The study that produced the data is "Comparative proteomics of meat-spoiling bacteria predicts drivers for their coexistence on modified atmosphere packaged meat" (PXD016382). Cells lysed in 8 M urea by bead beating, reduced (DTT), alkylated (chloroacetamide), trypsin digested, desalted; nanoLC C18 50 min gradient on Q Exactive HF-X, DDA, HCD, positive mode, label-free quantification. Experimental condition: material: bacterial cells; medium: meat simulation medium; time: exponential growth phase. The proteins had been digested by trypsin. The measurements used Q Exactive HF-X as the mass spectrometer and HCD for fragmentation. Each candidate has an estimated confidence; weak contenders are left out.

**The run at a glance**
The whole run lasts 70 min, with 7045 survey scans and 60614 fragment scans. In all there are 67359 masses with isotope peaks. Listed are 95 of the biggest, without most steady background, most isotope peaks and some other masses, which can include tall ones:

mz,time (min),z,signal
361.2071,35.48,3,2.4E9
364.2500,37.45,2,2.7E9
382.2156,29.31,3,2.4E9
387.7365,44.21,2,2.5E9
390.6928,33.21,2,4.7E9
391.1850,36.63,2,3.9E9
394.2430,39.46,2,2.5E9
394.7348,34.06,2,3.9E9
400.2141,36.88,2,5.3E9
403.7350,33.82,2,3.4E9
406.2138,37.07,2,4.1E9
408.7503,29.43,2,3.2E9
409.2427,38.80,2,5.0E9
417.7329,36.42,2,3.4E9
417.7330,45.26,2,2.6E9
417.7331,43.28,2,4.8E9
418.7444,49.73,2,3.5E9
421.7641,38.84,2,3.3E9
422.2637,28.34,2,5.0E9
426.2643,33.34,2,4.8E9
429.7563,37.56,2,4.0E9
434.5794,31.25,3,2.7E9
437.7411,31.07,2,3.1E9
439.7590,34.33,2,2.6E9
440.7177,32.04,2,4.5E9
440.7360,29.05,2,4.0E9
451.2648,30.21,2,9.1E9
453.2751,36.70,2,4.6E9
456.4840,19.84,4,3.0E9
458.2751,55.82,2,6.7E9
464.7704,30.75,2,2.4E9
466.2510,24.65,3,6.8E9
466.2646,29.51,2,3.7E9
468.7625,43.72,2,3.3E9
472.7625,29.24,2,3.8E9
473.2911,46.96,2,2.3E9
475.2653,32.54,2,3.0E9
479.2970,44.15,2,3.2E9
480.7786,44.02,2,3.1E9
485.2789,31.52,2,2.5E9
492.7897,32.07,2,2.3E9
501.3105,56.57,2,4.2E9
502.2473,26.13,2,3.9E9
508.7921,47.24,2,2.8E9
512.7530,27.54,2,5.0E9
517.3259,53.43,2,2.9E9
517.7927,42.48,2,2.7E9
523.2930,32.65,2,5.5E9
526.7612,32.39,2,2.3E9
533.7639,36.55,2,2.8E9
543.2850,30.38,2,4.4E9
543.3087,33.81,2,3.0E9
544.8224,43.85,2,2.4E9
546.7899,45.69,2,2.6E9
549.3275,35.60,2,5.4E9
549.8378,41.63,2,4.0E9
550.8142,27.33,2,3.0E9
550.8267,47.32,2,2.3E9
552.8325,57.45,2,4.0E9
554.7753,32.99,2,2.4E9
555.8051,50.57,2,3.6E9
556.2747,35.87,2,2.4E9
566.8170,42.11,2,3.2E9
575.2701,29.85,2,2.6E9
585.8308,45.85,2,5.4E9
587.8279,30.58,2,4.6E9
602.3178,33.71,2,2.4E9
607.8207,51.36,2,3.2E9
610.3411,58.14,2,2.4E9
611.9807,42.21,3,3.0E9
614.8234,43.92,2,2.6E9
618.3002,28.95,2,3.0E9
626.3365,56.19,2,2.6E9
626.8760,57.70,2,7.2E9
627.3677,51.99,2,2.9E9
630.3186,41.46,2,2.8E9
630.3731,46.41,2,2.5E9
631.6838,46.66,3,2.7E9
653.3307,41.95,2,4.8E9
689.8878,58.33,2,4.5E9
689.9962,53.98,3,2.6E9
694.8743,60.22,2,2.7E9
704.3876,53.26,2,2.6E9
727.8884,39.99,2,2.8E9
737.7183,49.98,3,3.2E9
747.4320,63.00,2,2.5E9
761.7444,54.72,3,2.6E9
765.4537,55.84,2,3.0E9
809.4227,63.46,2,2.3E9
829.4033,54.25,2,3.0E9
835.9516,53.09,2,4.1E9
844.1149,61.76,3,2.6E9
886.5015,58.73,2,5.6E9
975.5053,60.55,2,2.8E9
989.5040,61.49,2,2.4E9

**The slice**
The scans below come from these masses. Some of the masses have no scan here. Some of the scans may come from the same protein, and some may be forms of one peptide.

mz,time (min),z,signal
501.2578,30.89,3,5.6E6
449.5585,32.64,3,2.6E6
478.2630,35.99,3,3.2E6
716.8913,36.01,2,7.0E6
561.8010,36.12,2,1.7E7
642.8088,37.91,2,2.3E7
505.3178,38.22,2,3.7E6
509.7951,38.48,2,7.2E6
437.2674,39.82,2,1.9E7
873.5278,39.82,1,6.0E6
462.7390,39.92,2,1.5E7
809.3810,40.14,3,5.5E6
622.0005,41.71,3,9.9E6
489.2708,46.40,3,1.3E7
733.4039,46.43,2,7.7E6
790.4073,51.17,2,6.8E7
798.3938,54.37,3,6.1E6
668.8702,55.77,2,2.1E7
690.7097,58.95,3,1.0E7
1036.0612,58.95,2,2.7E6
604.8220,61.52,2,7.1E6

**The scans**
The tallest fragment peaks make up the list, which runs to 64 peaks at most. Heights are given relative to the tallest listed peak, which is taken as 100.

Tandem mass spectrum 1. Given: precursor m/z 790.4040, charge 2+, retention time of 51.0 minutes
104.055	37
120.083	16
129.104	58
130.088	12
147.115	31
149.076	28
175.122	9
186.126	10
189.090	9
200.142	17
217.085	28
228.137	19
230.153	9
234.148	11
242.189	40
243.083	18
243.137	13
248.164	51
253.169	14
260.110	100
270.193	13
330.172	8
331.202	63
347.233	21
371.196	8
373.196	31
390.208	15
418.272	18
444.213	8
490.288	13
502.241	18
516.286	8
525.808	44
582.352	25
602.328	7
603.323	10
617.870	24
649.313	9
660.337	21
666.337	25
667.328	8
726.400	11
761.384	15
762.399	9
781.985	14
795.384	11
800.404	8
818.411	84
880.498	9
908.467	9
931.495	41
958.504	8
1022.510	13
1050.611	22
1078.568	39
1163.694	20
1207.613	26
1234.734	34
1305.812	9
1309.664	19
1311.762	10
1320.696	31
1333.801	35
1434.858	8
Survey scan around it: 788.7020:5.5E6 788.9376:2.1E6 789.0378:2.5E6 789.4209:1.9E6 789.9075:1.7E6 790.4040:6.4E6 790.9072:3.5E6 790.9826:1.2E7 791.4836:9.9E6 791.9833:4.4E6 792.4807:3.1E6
Peak identities: 147.115 = y(1) +K | 234.148 = y(2) +S | 331.202 = y(3) +P | 516.286 = y(5) +GQ | 603.323 = y(6) +S | 660.337 = y(7) +G | 761.384 = y(8) +T | 818.411 = y(9) +G | 931.495 = y(10) +L | 1078.568 = y(11) +F | 1207.613 = y(12) +E | 1320.696 = y(13) +L | 260.110 = b(2) +MQ | 373.196 = b(3) +L | 502.241 = b(4) +E | 649.313 = b(5) +F | 762.399 = b(6) +L | 129.104 = y(1)-18 | 130.088 = y(1)-17 | 800.404 = y(9)-18 | 243.083 = b(2)-17 | 243.137 = int. LE | 371.196 = int. QLE | 390.208 = int. LEF | 104.055 = immonium M | 120.083 = immonium F
Call: MQLEFLGTGSGQPSK [99%]
Source protein: Ribonuclease Z (rnz, A0A9Q3SW69)
Another precursor seems to contribute: LRPLQIEEAIAVTK (2+, m/z 790.99): 248.164 = y(2) | 347.233 = y(3) | 418.272 = y(4) | 1050.611 = b(9) | 1163.694 = b(10) | 1234.734 = b(11) | 1311.762 = y(12) | 1333.801 = b(12) | 1434.858 = b(13)

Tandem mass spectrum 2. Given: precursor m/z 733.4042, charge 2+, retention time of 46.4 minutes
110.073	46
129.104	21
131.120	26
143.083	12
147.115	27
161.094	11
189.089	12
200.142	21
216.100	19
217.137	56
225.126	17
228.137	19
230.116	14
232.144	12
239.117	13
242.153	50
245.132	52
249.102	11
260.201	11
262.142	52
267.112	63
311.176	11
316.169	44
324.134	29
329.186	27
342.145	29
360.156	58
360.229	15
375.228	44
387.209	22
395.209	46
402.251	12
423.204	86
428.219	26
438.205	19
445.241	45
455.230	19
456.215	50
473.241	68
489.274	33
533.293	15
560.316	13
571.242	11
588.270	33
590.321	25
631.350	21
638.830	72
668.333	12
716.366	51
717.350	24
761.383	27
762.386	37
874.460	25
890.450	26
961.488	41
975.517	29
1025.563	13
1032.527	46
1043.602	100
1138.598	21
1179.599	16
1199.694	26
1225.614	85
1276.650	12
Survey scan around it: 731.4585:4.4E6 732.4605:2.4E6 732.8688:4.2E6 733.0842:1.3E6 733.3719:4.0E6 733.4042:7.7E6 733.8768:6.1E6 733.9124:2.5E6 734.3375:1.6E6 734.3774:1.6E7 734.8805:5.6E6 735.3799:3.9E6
Peak identities: 147.115 = y(1) +K | 260.201 = y(2) +L | 1043.602 = y(10) | 1199.694 = y(12) +GV | 267.112 = b(2) +HE | 324.134 = b(3) +G | 423.204 = b(4) +V | 874.460 = b(9) | 129.104 = y(1)-18 | 249.102 = b(2)-18 | 239.117 = a(2) | 395.209 = a(4) | 110.073 = immonium H
Call: HEGVPSGPIFGQLK [90%]
Source protein: Ribonuclease Z (rnz, A0A9Q3SW69)
Another precursor seems to contribute: IQSYTINNMGIGR (2+, m/z 733.88): 232.144 = y(2) | 242.153 = b(2) | 329.186 = b(3) | 402.251 = y(4) | 533.293 = y(5) | 761.383 = y(7) | 975.517 = y(9) | 1225.614 = y(11)

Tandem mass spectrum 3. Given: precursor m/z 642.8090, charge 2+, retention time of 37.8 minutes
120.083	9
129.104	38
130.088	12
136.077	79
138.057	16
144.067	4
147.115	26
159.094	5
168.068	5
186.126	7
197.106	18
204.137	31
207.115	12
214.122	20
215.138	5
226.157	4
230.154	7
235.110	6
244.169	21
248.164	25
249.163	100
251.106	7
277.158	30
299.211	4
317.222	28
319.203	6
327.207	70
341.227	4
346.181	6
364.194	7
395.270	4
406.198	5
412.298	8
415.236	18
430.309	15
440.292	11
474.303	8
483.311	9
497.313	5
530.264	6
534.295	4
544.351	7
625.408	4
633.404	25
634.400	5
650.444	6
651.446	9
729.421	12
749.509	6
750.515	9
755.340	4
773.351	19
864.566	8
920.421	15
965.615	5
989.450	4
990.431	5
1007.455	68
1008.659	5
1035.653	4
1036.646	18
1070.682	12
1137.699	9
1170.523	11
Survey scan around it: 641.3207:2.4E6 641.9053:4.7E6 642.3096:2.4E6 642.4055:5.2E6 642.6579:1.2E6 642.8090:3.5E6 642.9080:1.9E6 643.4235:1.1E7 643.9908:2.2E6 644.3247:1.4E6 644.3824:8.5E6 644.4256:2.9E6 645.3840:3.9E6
Peak identities: none made
Call: not identified

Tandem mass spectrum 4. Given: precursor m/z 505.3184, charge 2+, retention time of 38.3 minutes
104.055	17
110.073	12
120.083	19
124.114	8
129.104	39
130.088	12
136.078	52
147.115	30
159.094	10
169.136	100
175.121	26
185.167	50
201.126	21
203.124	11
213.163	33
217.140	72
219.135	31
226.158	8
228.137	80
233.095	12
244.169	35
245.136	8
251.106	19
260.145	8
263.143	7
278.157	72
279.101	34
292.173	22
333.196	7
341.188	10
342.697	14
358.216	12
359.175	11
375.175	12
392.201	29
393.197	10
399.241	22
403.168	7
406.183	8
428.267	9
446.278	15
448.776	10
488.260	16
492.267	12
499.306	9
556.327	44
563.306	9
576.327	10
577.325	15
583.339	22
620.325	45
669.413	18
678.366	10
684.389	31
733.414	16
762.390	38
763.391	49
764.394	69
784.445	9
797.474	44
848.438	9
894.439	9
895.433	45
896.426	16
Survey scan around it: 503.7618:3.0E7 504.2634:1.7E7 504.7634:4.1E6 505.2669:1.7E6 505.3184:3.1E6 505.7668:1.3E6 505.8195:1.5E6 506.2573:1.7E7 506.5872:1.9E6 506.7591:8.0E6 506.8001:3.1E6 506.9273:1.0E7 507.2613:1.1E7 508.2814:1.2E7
Peak identities: 175.121 = y(1) +R | 333.196 = y(3) +SA | 446.278 = y(4) +L | 583.339 = y(5) +H | 292.173 = y(5)^2 | 684.389 = y(6) +T | 342.697 = y(6)^2 | 797.474 = y(7) +L | 399.241 = y(7)^2 | 448.776 = y(8)^2 +V | 213.163 = b(2) +LV | 428.267 = y(4)-18 | 185.167 = a(2) | 110.073 = immonium H
Call: LVLTHLSAR [99%]
Source protein: Ribonuclease Z (rnz, A0A9Q3SW69)

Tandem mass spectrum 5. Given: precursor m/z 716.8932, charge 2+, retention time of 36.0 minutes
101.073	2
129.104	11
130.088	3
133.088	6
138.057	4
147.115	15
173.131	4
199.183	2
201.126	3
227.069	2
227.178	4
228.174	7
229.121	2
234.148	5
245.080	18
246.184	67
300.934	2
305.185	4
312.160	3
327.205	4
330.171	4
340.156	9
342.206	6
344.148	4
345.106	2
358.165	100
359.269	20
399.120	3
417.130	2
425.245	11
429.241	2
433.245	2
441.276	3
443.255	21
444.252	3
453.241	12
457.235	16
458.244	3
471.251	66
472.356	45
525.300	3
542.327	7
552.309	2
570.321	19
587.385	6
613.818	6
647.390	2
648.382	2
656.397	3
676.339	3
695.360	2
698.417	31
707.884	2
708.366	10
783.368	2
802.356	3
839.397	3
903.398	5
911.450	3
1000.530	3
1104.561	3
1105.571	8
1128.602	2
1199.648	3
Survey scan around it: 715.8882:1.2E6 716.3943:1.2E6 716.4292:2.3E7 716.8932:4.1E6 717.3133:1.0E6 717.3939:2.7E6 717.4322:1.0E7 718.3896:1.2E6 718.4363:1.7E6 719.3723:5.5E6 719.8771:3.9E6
Peak identities: 147.115 = y(1) +K | 234.148 = y(2) +S | 305.185 = y(3) +A | 433.245 = y(4) +Q | 656.397 = b(5) | 1000.530 = b(8) +SQE | 1128.602 = b(9) +Q | 1199.648 = b(10) +A | 129.104 = y(1)-18 | 130.088 = y(1)-17 | 525.300 = b(4)-18 | 707.884 = precursor-18^2 | 708.366 = precursor-17^2 | 101.073 = immonium Q
Call: RVTWLSQEQASK [90%]
Source protein: Preprotein translocase subunit SecE (secE, A0A9Q3XS91)

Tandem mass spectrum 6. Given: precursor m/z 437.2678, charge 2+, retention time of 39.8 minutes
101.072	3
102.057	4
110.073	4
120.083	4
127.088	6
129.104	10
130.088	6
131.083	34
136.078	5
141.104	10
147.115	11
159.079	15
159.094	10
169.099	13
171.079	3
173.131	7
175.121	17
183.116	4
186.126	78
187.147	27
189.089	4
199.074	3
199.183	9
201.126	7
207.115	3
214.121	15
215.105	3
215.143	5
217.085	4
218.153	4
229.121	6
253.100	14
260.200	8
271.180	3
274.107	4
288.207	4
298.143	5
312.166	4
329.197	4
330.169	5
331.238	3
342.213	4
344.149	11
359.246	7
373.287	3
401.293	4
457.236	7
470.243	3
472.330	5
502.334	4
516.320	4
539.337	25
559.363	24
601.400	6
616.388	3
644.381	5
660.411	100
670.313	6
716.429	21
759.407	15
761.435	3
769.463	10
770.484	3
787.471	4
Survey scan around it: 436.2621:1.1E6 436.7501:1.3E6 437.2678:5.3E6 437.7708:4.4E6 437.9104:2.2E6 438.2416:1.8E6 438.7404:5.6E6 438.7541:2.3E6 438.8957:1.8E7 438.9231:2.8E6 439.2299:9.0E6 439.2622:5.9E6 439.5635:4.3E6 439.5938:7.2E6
Peak identities: 175.121 = y(1) +R | 288.207 = y(2) +L | 359.246 = y(3) +A | 472.330 = y(4) +I | 559.363 = y(5) +S | 660.411 = y(6) +T | 214.121 = b(2) +NV | 271.180 = y(2)-17 | 298.143 = b(3)-17 | 186.126 = a(2)
Call: NVTSIALR [99%]
Source protein: Ribonuclease Z (rnz, A0A9Q3SW69)

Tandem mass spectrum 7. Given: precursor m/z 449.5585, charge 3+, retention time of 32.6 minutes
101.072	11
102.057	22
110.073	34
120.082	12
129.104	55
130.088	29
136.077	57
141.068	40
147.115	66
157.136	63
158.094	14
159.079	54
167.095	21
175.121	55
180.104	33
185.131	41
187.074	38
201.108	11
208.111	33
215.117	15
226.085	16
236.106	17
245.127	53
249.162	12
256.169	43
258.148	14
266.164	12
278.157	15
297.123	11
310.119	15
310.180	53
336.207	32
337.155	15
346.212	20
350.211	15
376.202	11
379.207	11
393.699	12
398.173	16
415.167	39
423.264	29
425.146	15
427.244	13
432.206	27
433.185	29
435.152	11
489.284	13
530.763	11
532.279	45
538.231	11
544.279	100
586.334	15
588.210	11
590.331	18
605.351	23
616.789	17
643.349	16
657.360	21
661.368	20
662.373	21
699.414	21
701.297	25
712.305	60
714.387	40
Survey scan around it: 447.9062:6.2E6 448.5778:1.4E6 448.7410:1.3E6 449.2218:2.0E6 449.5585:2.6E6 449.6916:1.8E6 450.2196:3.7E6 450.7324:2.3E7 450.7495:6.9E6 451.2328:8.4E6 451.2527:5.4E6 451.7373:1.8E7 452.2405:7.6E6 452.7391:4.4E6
Peak identities: 147.115 = y(1) +K | 346.212 = y(3) +AQ | 532.279 = y(5) +GE | 530.763 = y(9)^2 | 616.789 = y(11)^2 +DG | 538.231 = b(5) | 701.297 = b(6) +Y | 129.104 = y(1)-18 | 130.088 = y(1)-17 | 258.148 = a(3) | 101.072 = immonium Q | 102.057 = immonium E | 110.073 = immonium H | 136.077 = immonium Y
Call: LDGHDYIGEAQK at M+1 [99%]
Source protein: Ribonuclease Z (rnz, A0A9Q3SW69)

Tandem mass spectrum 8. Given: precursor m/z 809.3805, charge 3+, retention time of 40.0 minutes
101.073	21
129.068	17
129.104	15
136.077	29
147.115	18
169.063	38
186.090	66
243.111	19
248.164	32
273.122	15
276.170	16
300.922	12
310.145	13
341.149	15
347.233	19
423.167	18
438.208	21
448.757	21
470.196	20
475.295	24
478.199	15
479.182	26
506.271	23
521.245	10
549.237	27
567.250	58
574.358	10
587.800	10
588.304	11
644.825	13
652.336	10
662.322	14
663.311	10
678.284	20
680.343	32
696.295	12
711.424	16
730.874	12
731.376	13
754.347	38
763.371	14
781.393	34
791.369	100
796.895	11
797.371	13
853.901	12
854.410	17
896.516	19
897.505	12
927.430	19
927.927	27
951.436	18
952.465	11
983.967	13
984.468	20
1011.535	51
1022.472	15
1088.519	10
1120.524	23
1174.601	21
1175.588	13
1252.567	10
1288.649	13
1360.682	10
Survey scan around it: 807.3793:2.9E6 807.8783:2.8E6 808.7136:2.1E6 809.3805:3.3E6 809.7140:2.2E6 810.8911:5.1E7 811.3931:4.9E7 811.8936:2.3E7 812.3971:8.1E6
Peak identities: none made
Call: not identified

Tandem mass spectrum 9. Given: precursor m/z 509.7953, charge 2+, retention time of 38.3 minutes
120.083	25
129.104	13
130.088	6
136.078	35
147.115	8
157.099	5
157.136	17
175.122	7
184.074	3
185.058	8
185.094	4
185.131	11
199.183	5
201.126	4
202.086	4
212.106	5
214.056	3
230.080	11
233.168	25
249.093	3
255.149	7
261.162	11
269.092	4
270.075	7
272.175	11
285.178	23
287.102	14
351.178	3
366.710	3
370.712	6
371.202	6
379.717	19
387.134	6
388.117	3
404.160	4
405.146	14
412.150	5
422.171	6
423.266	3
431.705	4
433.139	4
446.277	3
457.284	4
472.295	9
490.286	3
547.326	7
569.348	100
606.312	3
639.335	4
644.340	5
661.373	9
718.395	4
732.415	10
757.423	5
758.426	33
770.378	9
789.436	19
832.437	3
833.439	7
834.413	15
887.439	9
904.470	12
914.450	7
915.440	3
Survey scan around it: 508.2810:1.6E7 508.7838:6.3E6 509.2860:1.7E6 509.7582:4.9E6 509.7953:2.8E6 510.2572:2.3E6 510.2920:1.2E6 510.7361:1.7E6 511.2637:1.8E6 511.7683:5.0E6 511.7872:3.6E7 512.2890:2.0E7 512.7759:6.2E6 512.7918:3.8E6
Peak identities: 175.122 = y(1) +R | 446.277 = y(4) +TVA | 547.326 = y(5) +T | 661.373 = y(6) +N | 758.426 = y(7) +P | 379.717 = y(7)^2 | 261.162 = b(2) +IF | 644.340 = y(6)-17 | 370.712 = y(7)-18^2 | 371.202 = y(7)-17^2 | 233.168 = a(2) | 120.083 = immonium F
Call: IFPNTTVAR [99%]
Source protein: Ribonuclease Z (rnz, A0A9Q3SW69)

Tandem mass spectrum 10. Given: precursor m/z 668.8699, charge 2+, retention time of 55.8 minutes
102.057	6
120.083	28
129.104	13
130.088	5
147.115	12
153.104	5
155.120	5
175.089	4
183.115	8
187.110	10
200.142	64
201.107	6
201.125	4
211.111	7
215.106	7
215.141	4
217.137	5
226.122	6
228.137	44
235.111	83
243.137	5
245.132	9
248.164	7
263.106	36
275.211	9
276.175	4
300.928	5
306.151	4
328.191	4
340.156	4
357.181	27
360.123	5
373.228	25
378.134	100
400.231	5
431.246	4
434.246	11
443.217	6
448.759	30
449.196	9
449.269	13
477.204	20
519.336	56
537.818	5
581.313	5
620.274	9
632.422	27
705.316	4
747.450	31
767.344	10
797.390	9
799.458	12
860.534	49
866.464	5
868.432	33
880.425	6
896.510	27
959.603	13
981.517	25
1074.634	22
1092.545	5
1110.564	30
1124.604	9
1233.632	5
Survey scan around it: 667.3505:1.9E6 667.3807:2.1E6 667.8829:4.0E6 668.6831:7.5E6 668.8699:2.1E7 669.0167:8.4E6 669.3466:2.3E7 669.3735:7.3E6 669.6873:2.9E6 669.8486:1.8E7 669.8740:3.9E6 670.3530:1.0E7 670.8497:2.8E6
Peak identities: 147.115 = y(1) +K | 275.211 = y(2) +K | 519.336 = y(4) +PF | 632.422 = y(5) +I | 747.450 = y(6) +D | 860.534 = y(7) +I | 959.603 = y(8) +V | 1074.634 = y(9) +D | 537.818 = y(9)^2 | 263.106 = b(2) +DF | 378.134 = b(3) +D | 477.204 = b(4) +V | 705.316 = b(6) +ID | 129.104 = y(1)-18 | 130.088 = y(1)-17 | 360.123 = b(3)-18 | 235.111 = a(2) | 187.110 = int. DV-28 | 215.106 = int. DV | 217.137 = int. PF-28 | 245.132 = int. PF | 276.175 = int. FK | 328.191 = int. DVI | 373.228 = int. PFK | 443.217 = int. DVID | 120.083 = immonium F
Call: DFDVIDIPFKK [99%]
Source protein: Ribonuclease Z (rnz, A0A9Q3SW69)
Another precursor seems to contribute: NLEIAESFWTK (2+, m/z 669.35): 228.137 = b(2) | 248.164 = y(2) | 357.181 = b(3) | 434.246 = y(3) | 581.313 = y(4) | 797.390 = y(6) | 868.432 = y(7) | 981.517 = y(8) | 1110.564 = y(9)

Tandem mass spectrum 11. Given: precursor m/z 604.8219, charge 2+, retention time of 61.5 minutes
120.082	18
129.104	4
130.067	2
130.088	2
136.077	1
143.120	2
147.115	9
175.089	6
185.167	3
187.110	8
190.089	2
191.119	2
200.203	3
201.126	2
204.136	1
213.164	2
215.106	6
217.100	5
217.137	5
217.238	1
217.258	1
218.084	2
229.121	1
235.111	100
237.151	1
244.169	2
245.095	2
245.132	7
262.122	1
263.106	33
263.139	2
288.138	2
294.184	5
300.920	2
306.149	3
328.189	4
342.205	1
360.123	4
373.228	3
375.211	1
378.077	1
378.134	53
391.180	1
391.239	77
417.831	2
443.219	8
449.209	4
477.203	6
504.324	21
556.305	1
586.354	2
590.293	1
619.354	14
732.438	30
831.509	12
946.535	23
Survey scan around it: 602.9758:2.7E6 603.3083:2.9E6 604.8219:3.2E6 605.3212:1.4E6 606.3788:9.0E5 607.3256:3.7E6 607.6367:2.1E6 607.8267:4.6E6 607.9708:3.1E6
Against scan 10, the neutral mass is about 128.10 Da lighter. Shared peaks include scan 10's b(2), b(3), b(4) and y(1). Moved by the same mass: that scan's y(4) to 391.239 (y(3) here), y(5) to 504.324 (y(4) here), y(6) to 619.354 (y(5) here), y(7) to 732.438 (y(6) here), y(8) to 831.509 (y(7) here).
Peak identities: 147.115 = y(1) +K | 294.184 = y(2) +F | 391.239 = y(3) +P | 504.324 = y(4) +I | 619.354 = y(5) +D | 732.438 = y(6) +I | 831.509 = y(7) +V | 946.535 = y(8) +D | 263.106 = b(2) +DF | 378.134 = b(3) +D | 477.203 = b(4) +V | 590.293 = b(5) +I | 129.104 = y(1)-18 | 130.088 = y(1)-17 | 373.228 = y(3)-18 | 245.095 = b(2)-18 | 360.123 = b(3)-18 | 235.111 = a(2) | 449.209 = a(4) | 185.167 = int. VI-28 | 187.110 = int. DV-28 | 201.126 = int. ID-28 | 213.164 = int. VI | 215.106 = int. DV | 217.137 = int. PF-28 | 229.121 = int. ID | 245.132 = int. PF | 328.189 = int. DVI | 342.205 = int. IDI | 443.219 = int. DVID | 120.082 = immonium F
Call: DFDVIDIPFK [99%]
Source protein: Ribonuclease Z (rnz, A0A9Q3SW69)

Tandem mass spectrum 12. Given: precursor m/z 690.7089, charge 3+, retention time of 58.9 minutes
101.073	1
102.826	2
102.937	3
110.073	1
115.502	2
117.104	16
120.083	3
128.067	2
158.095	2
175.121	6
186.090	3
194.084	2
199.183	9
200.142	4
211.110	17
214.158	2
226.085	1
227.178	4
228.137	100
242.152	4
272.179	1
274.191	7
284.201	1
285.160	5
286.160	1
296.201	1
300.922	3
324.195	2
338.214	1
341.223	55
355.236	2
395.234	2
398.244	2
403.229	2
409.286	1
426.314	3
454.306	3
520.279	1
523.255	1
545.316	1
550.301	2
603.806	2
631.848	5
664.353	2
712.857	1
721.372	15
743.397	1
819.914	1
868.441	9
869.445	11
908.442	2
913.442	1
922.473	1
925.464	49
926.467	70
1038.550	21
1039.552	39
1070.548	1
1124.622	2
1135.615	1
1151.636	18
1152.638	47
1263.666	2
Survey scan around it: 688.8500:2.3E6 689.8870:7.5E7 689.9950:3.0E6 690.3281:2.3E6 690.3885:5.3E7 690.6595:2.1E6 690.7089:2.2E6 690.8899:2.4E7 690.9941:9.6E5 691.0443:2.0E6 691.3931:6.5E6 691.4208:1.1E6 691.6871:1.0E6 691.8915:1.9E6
Peak identities: 1124.622 = y(10) | 743.397 = y(13)^2 +FDV | 186.090 = b(2) +NA | 285.160 = b(3) +V | 158.095 = a(2) | 110.073 = immonium H | 120.083 = immonium F
Call: NAVWLFDVGEATQHQILK at M+1 [25%]
Source protein: Ribonuclease Z (rnz, A0A9Q3SW69), if the peptide is right

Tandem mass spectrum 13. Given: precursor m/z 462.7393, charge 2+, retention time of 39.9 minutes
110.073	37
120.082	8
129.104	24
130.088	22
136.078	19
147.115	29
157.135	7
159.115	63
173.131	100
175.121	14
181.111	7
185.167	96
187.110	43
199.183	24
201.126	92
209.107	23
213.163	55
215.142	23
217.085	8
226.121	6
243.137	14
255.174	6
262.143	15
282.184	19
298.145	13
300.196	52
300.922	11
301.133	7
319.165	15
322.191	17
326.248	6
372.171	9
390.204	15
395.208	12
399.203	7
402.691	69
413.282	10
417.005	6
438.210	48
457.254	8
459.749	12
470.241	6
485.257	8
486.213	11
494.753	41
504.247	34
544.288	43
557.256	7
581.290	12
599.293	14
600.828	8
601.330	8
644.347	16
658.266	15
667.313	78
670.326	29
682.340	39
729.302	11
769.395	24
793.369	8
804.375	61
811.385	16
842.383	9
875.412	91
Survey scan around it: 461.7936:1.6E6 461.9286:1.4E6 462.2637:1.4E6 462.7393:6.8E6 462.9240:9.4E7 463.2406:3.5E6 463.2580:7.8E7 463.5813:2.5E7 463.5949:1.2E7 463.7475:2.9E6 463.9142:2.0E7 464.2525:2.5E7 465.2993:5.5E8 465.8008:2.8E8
Peak identities: 175.121 = y(1) +R | 395.208 = y(3) +GY | 581.290 = y(4) +W | 682.340 = y(5) +T | 811.385 = y(6) +E | 243.137 = b(2) +IE | 793.369 = y(6)-18 | 215.142 = a(2) | 136.078 = immonium Y
Call: IETWGYR [90%]
Source protein: Ribonuclease Z (rnz, A0A9Q3SW69)

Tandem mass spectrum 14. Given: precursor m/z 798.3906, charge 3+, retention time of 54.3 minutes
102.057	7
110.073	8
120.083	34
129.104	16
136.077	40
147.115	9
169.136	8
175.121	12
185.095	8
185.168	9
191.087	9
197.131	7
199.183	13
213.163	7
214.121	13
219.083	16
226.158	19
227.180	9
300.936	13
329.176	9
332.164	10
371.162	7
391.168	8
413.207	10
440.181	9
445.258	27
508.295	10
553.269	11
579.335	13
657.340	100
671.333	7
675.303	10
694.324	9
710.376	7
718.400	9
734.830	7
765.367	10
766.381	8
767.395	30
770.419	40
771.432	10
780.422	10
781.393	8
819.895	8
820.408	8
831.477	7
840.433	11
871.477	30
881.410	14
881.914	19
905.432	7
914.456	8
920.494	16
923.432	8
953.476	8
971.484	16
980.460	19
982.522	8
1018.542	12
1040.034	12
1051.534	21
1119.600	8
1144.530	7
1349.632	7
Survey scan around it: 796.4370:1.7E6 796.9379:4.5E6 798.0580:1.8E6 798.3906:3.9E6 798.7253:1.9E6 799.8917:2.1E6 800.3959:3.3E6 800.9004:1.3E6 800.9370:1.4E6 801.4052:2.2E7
Peak identities: none made
Call: no peptide assigned

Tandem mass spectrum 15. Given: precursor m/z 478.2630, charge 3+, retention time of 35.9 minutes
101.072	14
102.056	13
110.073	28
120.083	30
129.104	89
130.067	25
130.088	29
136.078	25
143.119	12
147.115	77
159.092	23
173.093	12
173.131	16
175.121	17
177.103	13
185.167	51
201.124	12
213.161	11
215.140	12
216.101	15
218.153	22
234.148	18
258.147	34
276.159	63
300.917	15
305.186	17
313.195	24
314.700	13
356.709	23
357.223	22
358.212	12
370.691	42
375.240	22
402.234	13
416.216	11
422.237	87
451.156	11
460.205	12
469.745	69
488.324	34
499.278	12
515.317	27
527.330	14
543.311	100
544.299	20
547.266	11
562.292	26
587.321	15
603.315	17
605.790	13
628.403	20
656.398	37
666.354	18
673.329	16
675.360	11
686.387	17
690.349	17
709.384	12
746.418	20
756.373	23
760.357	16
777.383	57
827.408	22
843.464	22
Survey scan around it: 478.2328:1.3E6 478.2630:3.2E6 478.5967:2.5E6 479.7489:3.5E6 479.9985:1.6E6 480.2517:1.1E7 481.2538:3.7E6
The same neutral mass as scan 5, in a different charge state and at about the same time. Shared peaks include that scan's b(5), y(1), y(2) and y(3).
Peak identities: 147.115 = y(1) +K | 234.148 = y(2) +S | 305.186 = y(3) +A | 562.292 = y(5) +EQ | 690.349 = y(6) +Q | 777.383 = y(7) +S | 543.311 = b(4) | 656.398 = b(5) +L | 129.104 = y(1)-18 | 130.088 = y(1)-17 | 416.216 = y(4)-17 | 673.329 = y(6)-17 | 760.357 = y(7)-17 | 120.083 = b(2)-17^2 | 515.317 = a(4) | 628.403 = a(5) | 101.072 = immonium Q | 102.056 = immonium E | 159.092 = immonium W
Call: RVTWLSQEQASK [99%]
Source protein: Preprotein translocase subunit SecE (secE, A0A9Q3XS91)

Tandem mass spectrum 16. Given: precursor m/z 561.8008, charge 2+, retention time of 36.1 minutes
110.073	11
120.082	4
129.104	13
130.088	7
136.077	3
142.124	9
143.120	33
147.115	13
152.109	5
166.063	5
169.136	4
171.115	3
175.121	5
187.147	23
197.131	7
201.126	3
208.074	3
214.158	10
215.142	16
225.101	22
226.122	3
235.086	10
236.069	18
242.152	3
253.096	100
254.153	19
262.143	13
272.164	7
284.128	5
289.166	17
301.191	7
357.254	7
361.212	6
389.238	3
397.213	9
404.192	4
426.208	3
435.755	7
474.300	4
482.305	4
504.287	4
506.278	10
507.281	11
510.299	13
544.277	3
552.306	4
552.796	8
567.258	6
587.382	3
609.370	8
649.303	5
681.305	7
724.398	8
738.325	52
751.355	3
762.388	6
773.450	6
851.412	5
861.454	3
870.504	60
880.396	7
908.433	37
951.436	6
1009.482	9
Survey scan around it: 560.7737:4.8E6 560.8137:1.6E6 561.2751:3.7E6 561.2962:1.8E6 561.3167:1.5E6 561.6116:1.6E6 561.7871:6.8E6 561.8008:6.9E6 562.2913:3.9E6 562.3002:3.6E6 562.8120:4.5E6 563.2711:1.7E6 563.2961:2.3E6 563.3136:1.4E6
Peak identities: 147.115 = y(1) +K | 262.143 = y(2) +D | 361.212 = y(3) +V | 474.300 = y(4) +L | 587.382 = y(5) +L | 773.450 = y(7) +GE | 870.504 = y(8) +P | 435.755 = y(8)^2 | 504.287 = y(9)^2 +H | 253.096 = b(2) +DH | 649.303 = b(6) | 762.388 = b(7) +L | 861.454 = b(8) +V | 129.104 = y(1)-18 | 130.088 = y(1)-17 | 235.086 = b(2)-18 | 225.101 = a(2) | 552.796 = precursor-18^2 | 284.128 = int. PGE | 397.213 = int. PGEL | 510.299 = int. PGELL | 609.370 = int. PGELLV | 110.073 = immonium H
Call: DHPGELLVDK [99%]
Source protein: Ribonuclease Z (rnz, A0A9Q3SW69)
Another precursor seems to contribute: LTGIGNYDNR (2+, m/z 561.79): 175.121 = y(1) | 215.142 = b(2) | 272.164 = b(3) | 289.166 = y(2) | 404.192 = y(3) | 567.258 = y(4) | 681.305 = y(5) | 738.325 = y(6) | 851.412 = y(7) | 908.433 = y(8) | 1009.482 = y(9)

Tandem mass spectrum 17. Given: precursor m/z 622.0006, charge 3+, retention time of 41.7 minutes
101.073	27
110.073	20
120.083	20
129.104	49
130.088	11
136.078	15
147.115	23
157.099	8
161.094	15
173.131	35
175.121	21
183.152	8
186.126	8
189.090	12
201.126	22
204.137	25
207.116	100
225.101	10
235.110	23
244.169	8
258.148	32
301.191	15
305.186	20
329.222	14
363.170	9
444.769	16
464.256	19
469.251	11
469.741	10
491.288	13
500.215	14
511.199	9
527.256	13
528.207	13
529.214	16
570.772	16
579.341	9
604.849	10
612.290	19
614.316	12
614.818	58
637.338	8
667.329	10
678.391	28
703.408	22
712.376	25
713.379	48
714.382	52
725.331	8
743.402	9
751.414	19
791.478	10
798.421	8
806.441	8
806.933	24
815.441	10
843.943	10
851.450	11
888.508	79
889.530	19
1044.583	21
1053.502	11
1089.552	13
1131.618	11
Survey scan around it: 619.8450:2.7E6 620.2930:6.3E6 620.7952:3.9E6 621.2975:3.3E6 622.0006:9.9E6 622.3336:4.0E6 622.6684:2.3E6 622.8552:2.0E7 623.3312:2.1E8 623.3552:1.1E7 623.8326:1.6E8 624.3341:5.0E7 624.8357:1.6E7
Peak identities: 147.115 = y(1) +K | 244.169 = y(2) +P | 301.191 = y(3) +G | 464.256 = y(4) +Y | 678.391 = y(6) +TI | 791.478 = y(7) +L | 444.769 = y(8)^2 +P | 1131.618 = y(10) +NE | 751.414 = y(14)^2 | 815.441 = y(15)^2 +Q | 235.110 = b(2) +SF | 363.170 = b(3) +Q | 129.104 = y(1)-18 | 130.088 = y(1)-17 | 806.441 = y(15)-18^2 | 806.933 = y(15)-17^2 | 207.116 = a(2) | 101.073 = immonium Q | 120.083 = immonium F | 136.078 = immonium Y
Call: SFQGANKNEPLTIYGPK [99%]
Source protein: Ribonuclease Z (rnz, A0A9Q3SW69)

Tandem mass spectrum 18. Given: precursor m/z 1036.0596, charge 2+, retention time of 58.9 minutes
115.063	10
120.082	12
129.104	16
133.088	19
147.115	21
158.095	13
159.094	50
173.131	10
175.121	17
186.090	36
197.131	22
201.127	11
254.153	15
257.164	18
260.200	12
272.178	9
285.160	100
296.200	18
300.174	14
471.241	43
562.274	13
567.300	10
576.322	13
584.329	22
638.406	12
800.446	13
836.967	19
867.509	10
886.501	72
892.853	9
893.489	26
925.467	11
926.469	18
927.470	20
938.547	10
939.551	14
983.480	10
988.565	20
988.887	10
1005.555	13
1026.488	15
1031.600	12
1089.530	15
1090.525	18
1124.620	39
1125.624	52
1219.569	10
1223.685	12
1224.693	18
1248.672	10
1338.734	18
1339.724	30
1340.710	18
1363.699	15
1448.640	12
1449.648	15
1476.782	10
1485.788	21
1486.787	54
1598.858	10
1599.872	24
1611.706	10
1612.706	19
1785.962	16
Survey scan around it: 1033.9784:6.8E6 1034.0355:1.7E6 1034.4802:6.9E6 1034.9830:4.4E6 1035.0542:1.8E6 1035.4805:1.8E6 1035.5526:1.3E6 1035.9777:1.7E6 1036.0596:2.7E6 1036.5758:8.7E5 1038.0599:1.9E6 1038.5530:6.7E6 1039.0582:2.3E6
Peak identities: 147.115 = y(1) +K | 260.200 = y(2) +L | 638.406 = y(5) +HQI | 867.509 = y(7) +TQ | 938.547 = y(8) +A | 1124.620 = y(10) +GE | 1223.685 = y(11) +V | 1485.788 = y(13) +FD | 186.090 = b(2) +NA | 285.160 = b(3) +V | 471.241 = b(4) +W | 584.329 = b(5) +L | 129.104 = y(1)-18 | 567.300 = b(5)-17 | 158.095 = a(2) | 257.164 = a(3) | 562.274 = int. WLFD | 120.082 = immonium F | 159.094 = immonium W | 939.551 = y(8) 13C | 1125.624 = y(10) 13C | 1224.693 = y(11) 13C | 1486.787 = y(13) 13C
Call: NAVWLFDVGEATQHQILK at M+2 [99%]
Source protein: Ribonuclease Z (rnz, A0A9Q3SW69)

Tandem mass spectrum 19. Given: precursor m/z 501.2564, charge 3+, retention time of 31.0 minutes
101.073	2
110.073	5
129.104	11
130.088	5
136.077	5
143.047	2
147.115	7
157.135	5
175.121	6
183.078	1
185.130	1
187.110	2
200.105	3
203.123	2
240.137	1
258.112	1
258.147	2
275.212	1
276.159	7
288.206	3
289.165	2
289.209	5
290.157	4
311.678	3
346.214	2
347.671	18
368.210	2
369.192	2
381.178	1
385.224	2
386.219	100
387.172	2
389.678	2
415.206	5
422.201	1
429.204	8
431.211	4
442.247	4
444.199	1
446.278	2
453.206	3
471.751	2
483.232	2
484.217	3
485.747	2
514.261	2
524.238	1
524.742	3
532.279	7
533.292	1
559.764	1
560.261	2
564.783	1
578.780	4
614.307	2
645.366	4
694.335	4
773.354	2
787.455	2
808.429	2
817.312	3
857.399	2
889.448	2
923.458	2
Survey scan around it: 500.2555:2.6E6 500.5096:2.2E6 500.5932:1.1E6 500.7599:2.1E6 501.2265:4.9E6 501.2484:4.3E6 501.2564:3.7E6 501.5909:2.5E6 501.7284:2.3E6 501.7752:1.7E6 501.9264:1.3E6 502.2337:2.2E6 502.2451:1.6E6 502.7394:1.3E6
Peak identities: 147.115 = y(1) +K | 346.214 = y(3) +AQ | 532.279 = y(5) +GE | 645.366 = y(6) +I | 808.429 = y(7) +Y | 923.458 = y(8) +D | 385.224 = b(3) +RLD | 442.247 = b(4) +G | 290.157 = b(5)^2 +H | 694.335 = b(6) +D | 347.671 = b(6)^2 | 857.399 = b(7) +Y | 429.204 = b(7)^2 | 485.747 = b(8)^2 +I | 514.261 = b(9)^2 +G | 578.780 = b(10)^2 +E | 129.104 = y(1)-18 | 130.088 = y(1)-17 | 258.147 = y(2)-17 | 258.112 = int. GEA | 101.073 = immonium Q | 110.073 = immonium H | 136.077 = immonium Y
Call: RLDGHDYIGEAQK [99%]
Source protein: Ribonuclease Z (rnz, A0A9Q3SW69)

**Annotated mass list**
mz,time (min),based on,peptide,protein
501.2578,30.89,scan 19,RLDGHDYIGEAQK,rnz
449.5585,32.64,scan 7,LDGHDYIGEAQK at M+1,rnz
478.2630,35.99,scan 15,RVTWLSQEQASK,secE
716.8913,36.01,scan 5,RVTWLSQEQASK,secE
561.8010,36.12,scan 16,DHPGELLVDK,rnz
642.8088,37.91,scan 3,unknown,-
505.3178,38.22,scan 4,LVLTHLSAR,rnz
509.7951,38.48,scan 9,IFPNTTVAR,rnz
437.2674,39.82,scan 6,NVTSIALR,rnz
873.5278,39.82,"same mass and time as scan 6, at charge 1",NVTSIALR,rnz
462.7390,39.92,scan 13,IETWGYR,rnz
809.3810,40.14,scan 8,unknown,-
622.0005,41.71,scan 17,SFQGANKNEPLTIYGPK,rnz
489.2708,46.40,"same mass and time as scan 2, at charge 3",HEGVPSGPIFGQLK,rnz
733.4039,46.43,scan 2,HEGVPSGPIFGQLK,rnz
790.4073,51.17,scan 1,MQLEFLGTGSGQPSK,rnz
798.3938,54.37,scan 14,unknown,-
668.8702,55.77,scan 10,DFDVIDIPFKK,rnz
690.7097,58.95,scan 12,NAVWLFDVGEATQHQILK at M+1 (only a guess),"rnz, if the peptide is right"
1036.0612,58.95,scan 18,NAVWLFDVGEATQHQILK at M+2,rnz
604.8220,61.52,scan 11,DFDVIDIPFK,rnz

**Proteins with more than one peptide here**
- Scans 1, 2, 4, 6, 7, 9, 10, 11, 13, 16, 17, 18 and 19: 13 peptides of Ribonuclease Z (rnz, A0A9Q3SW69). These scans cover residues 1-15, 18-25, 31-48, 80-96, 144-150, 155-164, 167-180, 192-204, 269-277 and 293-312 of its 314 residues. Scan 12 may belong here too.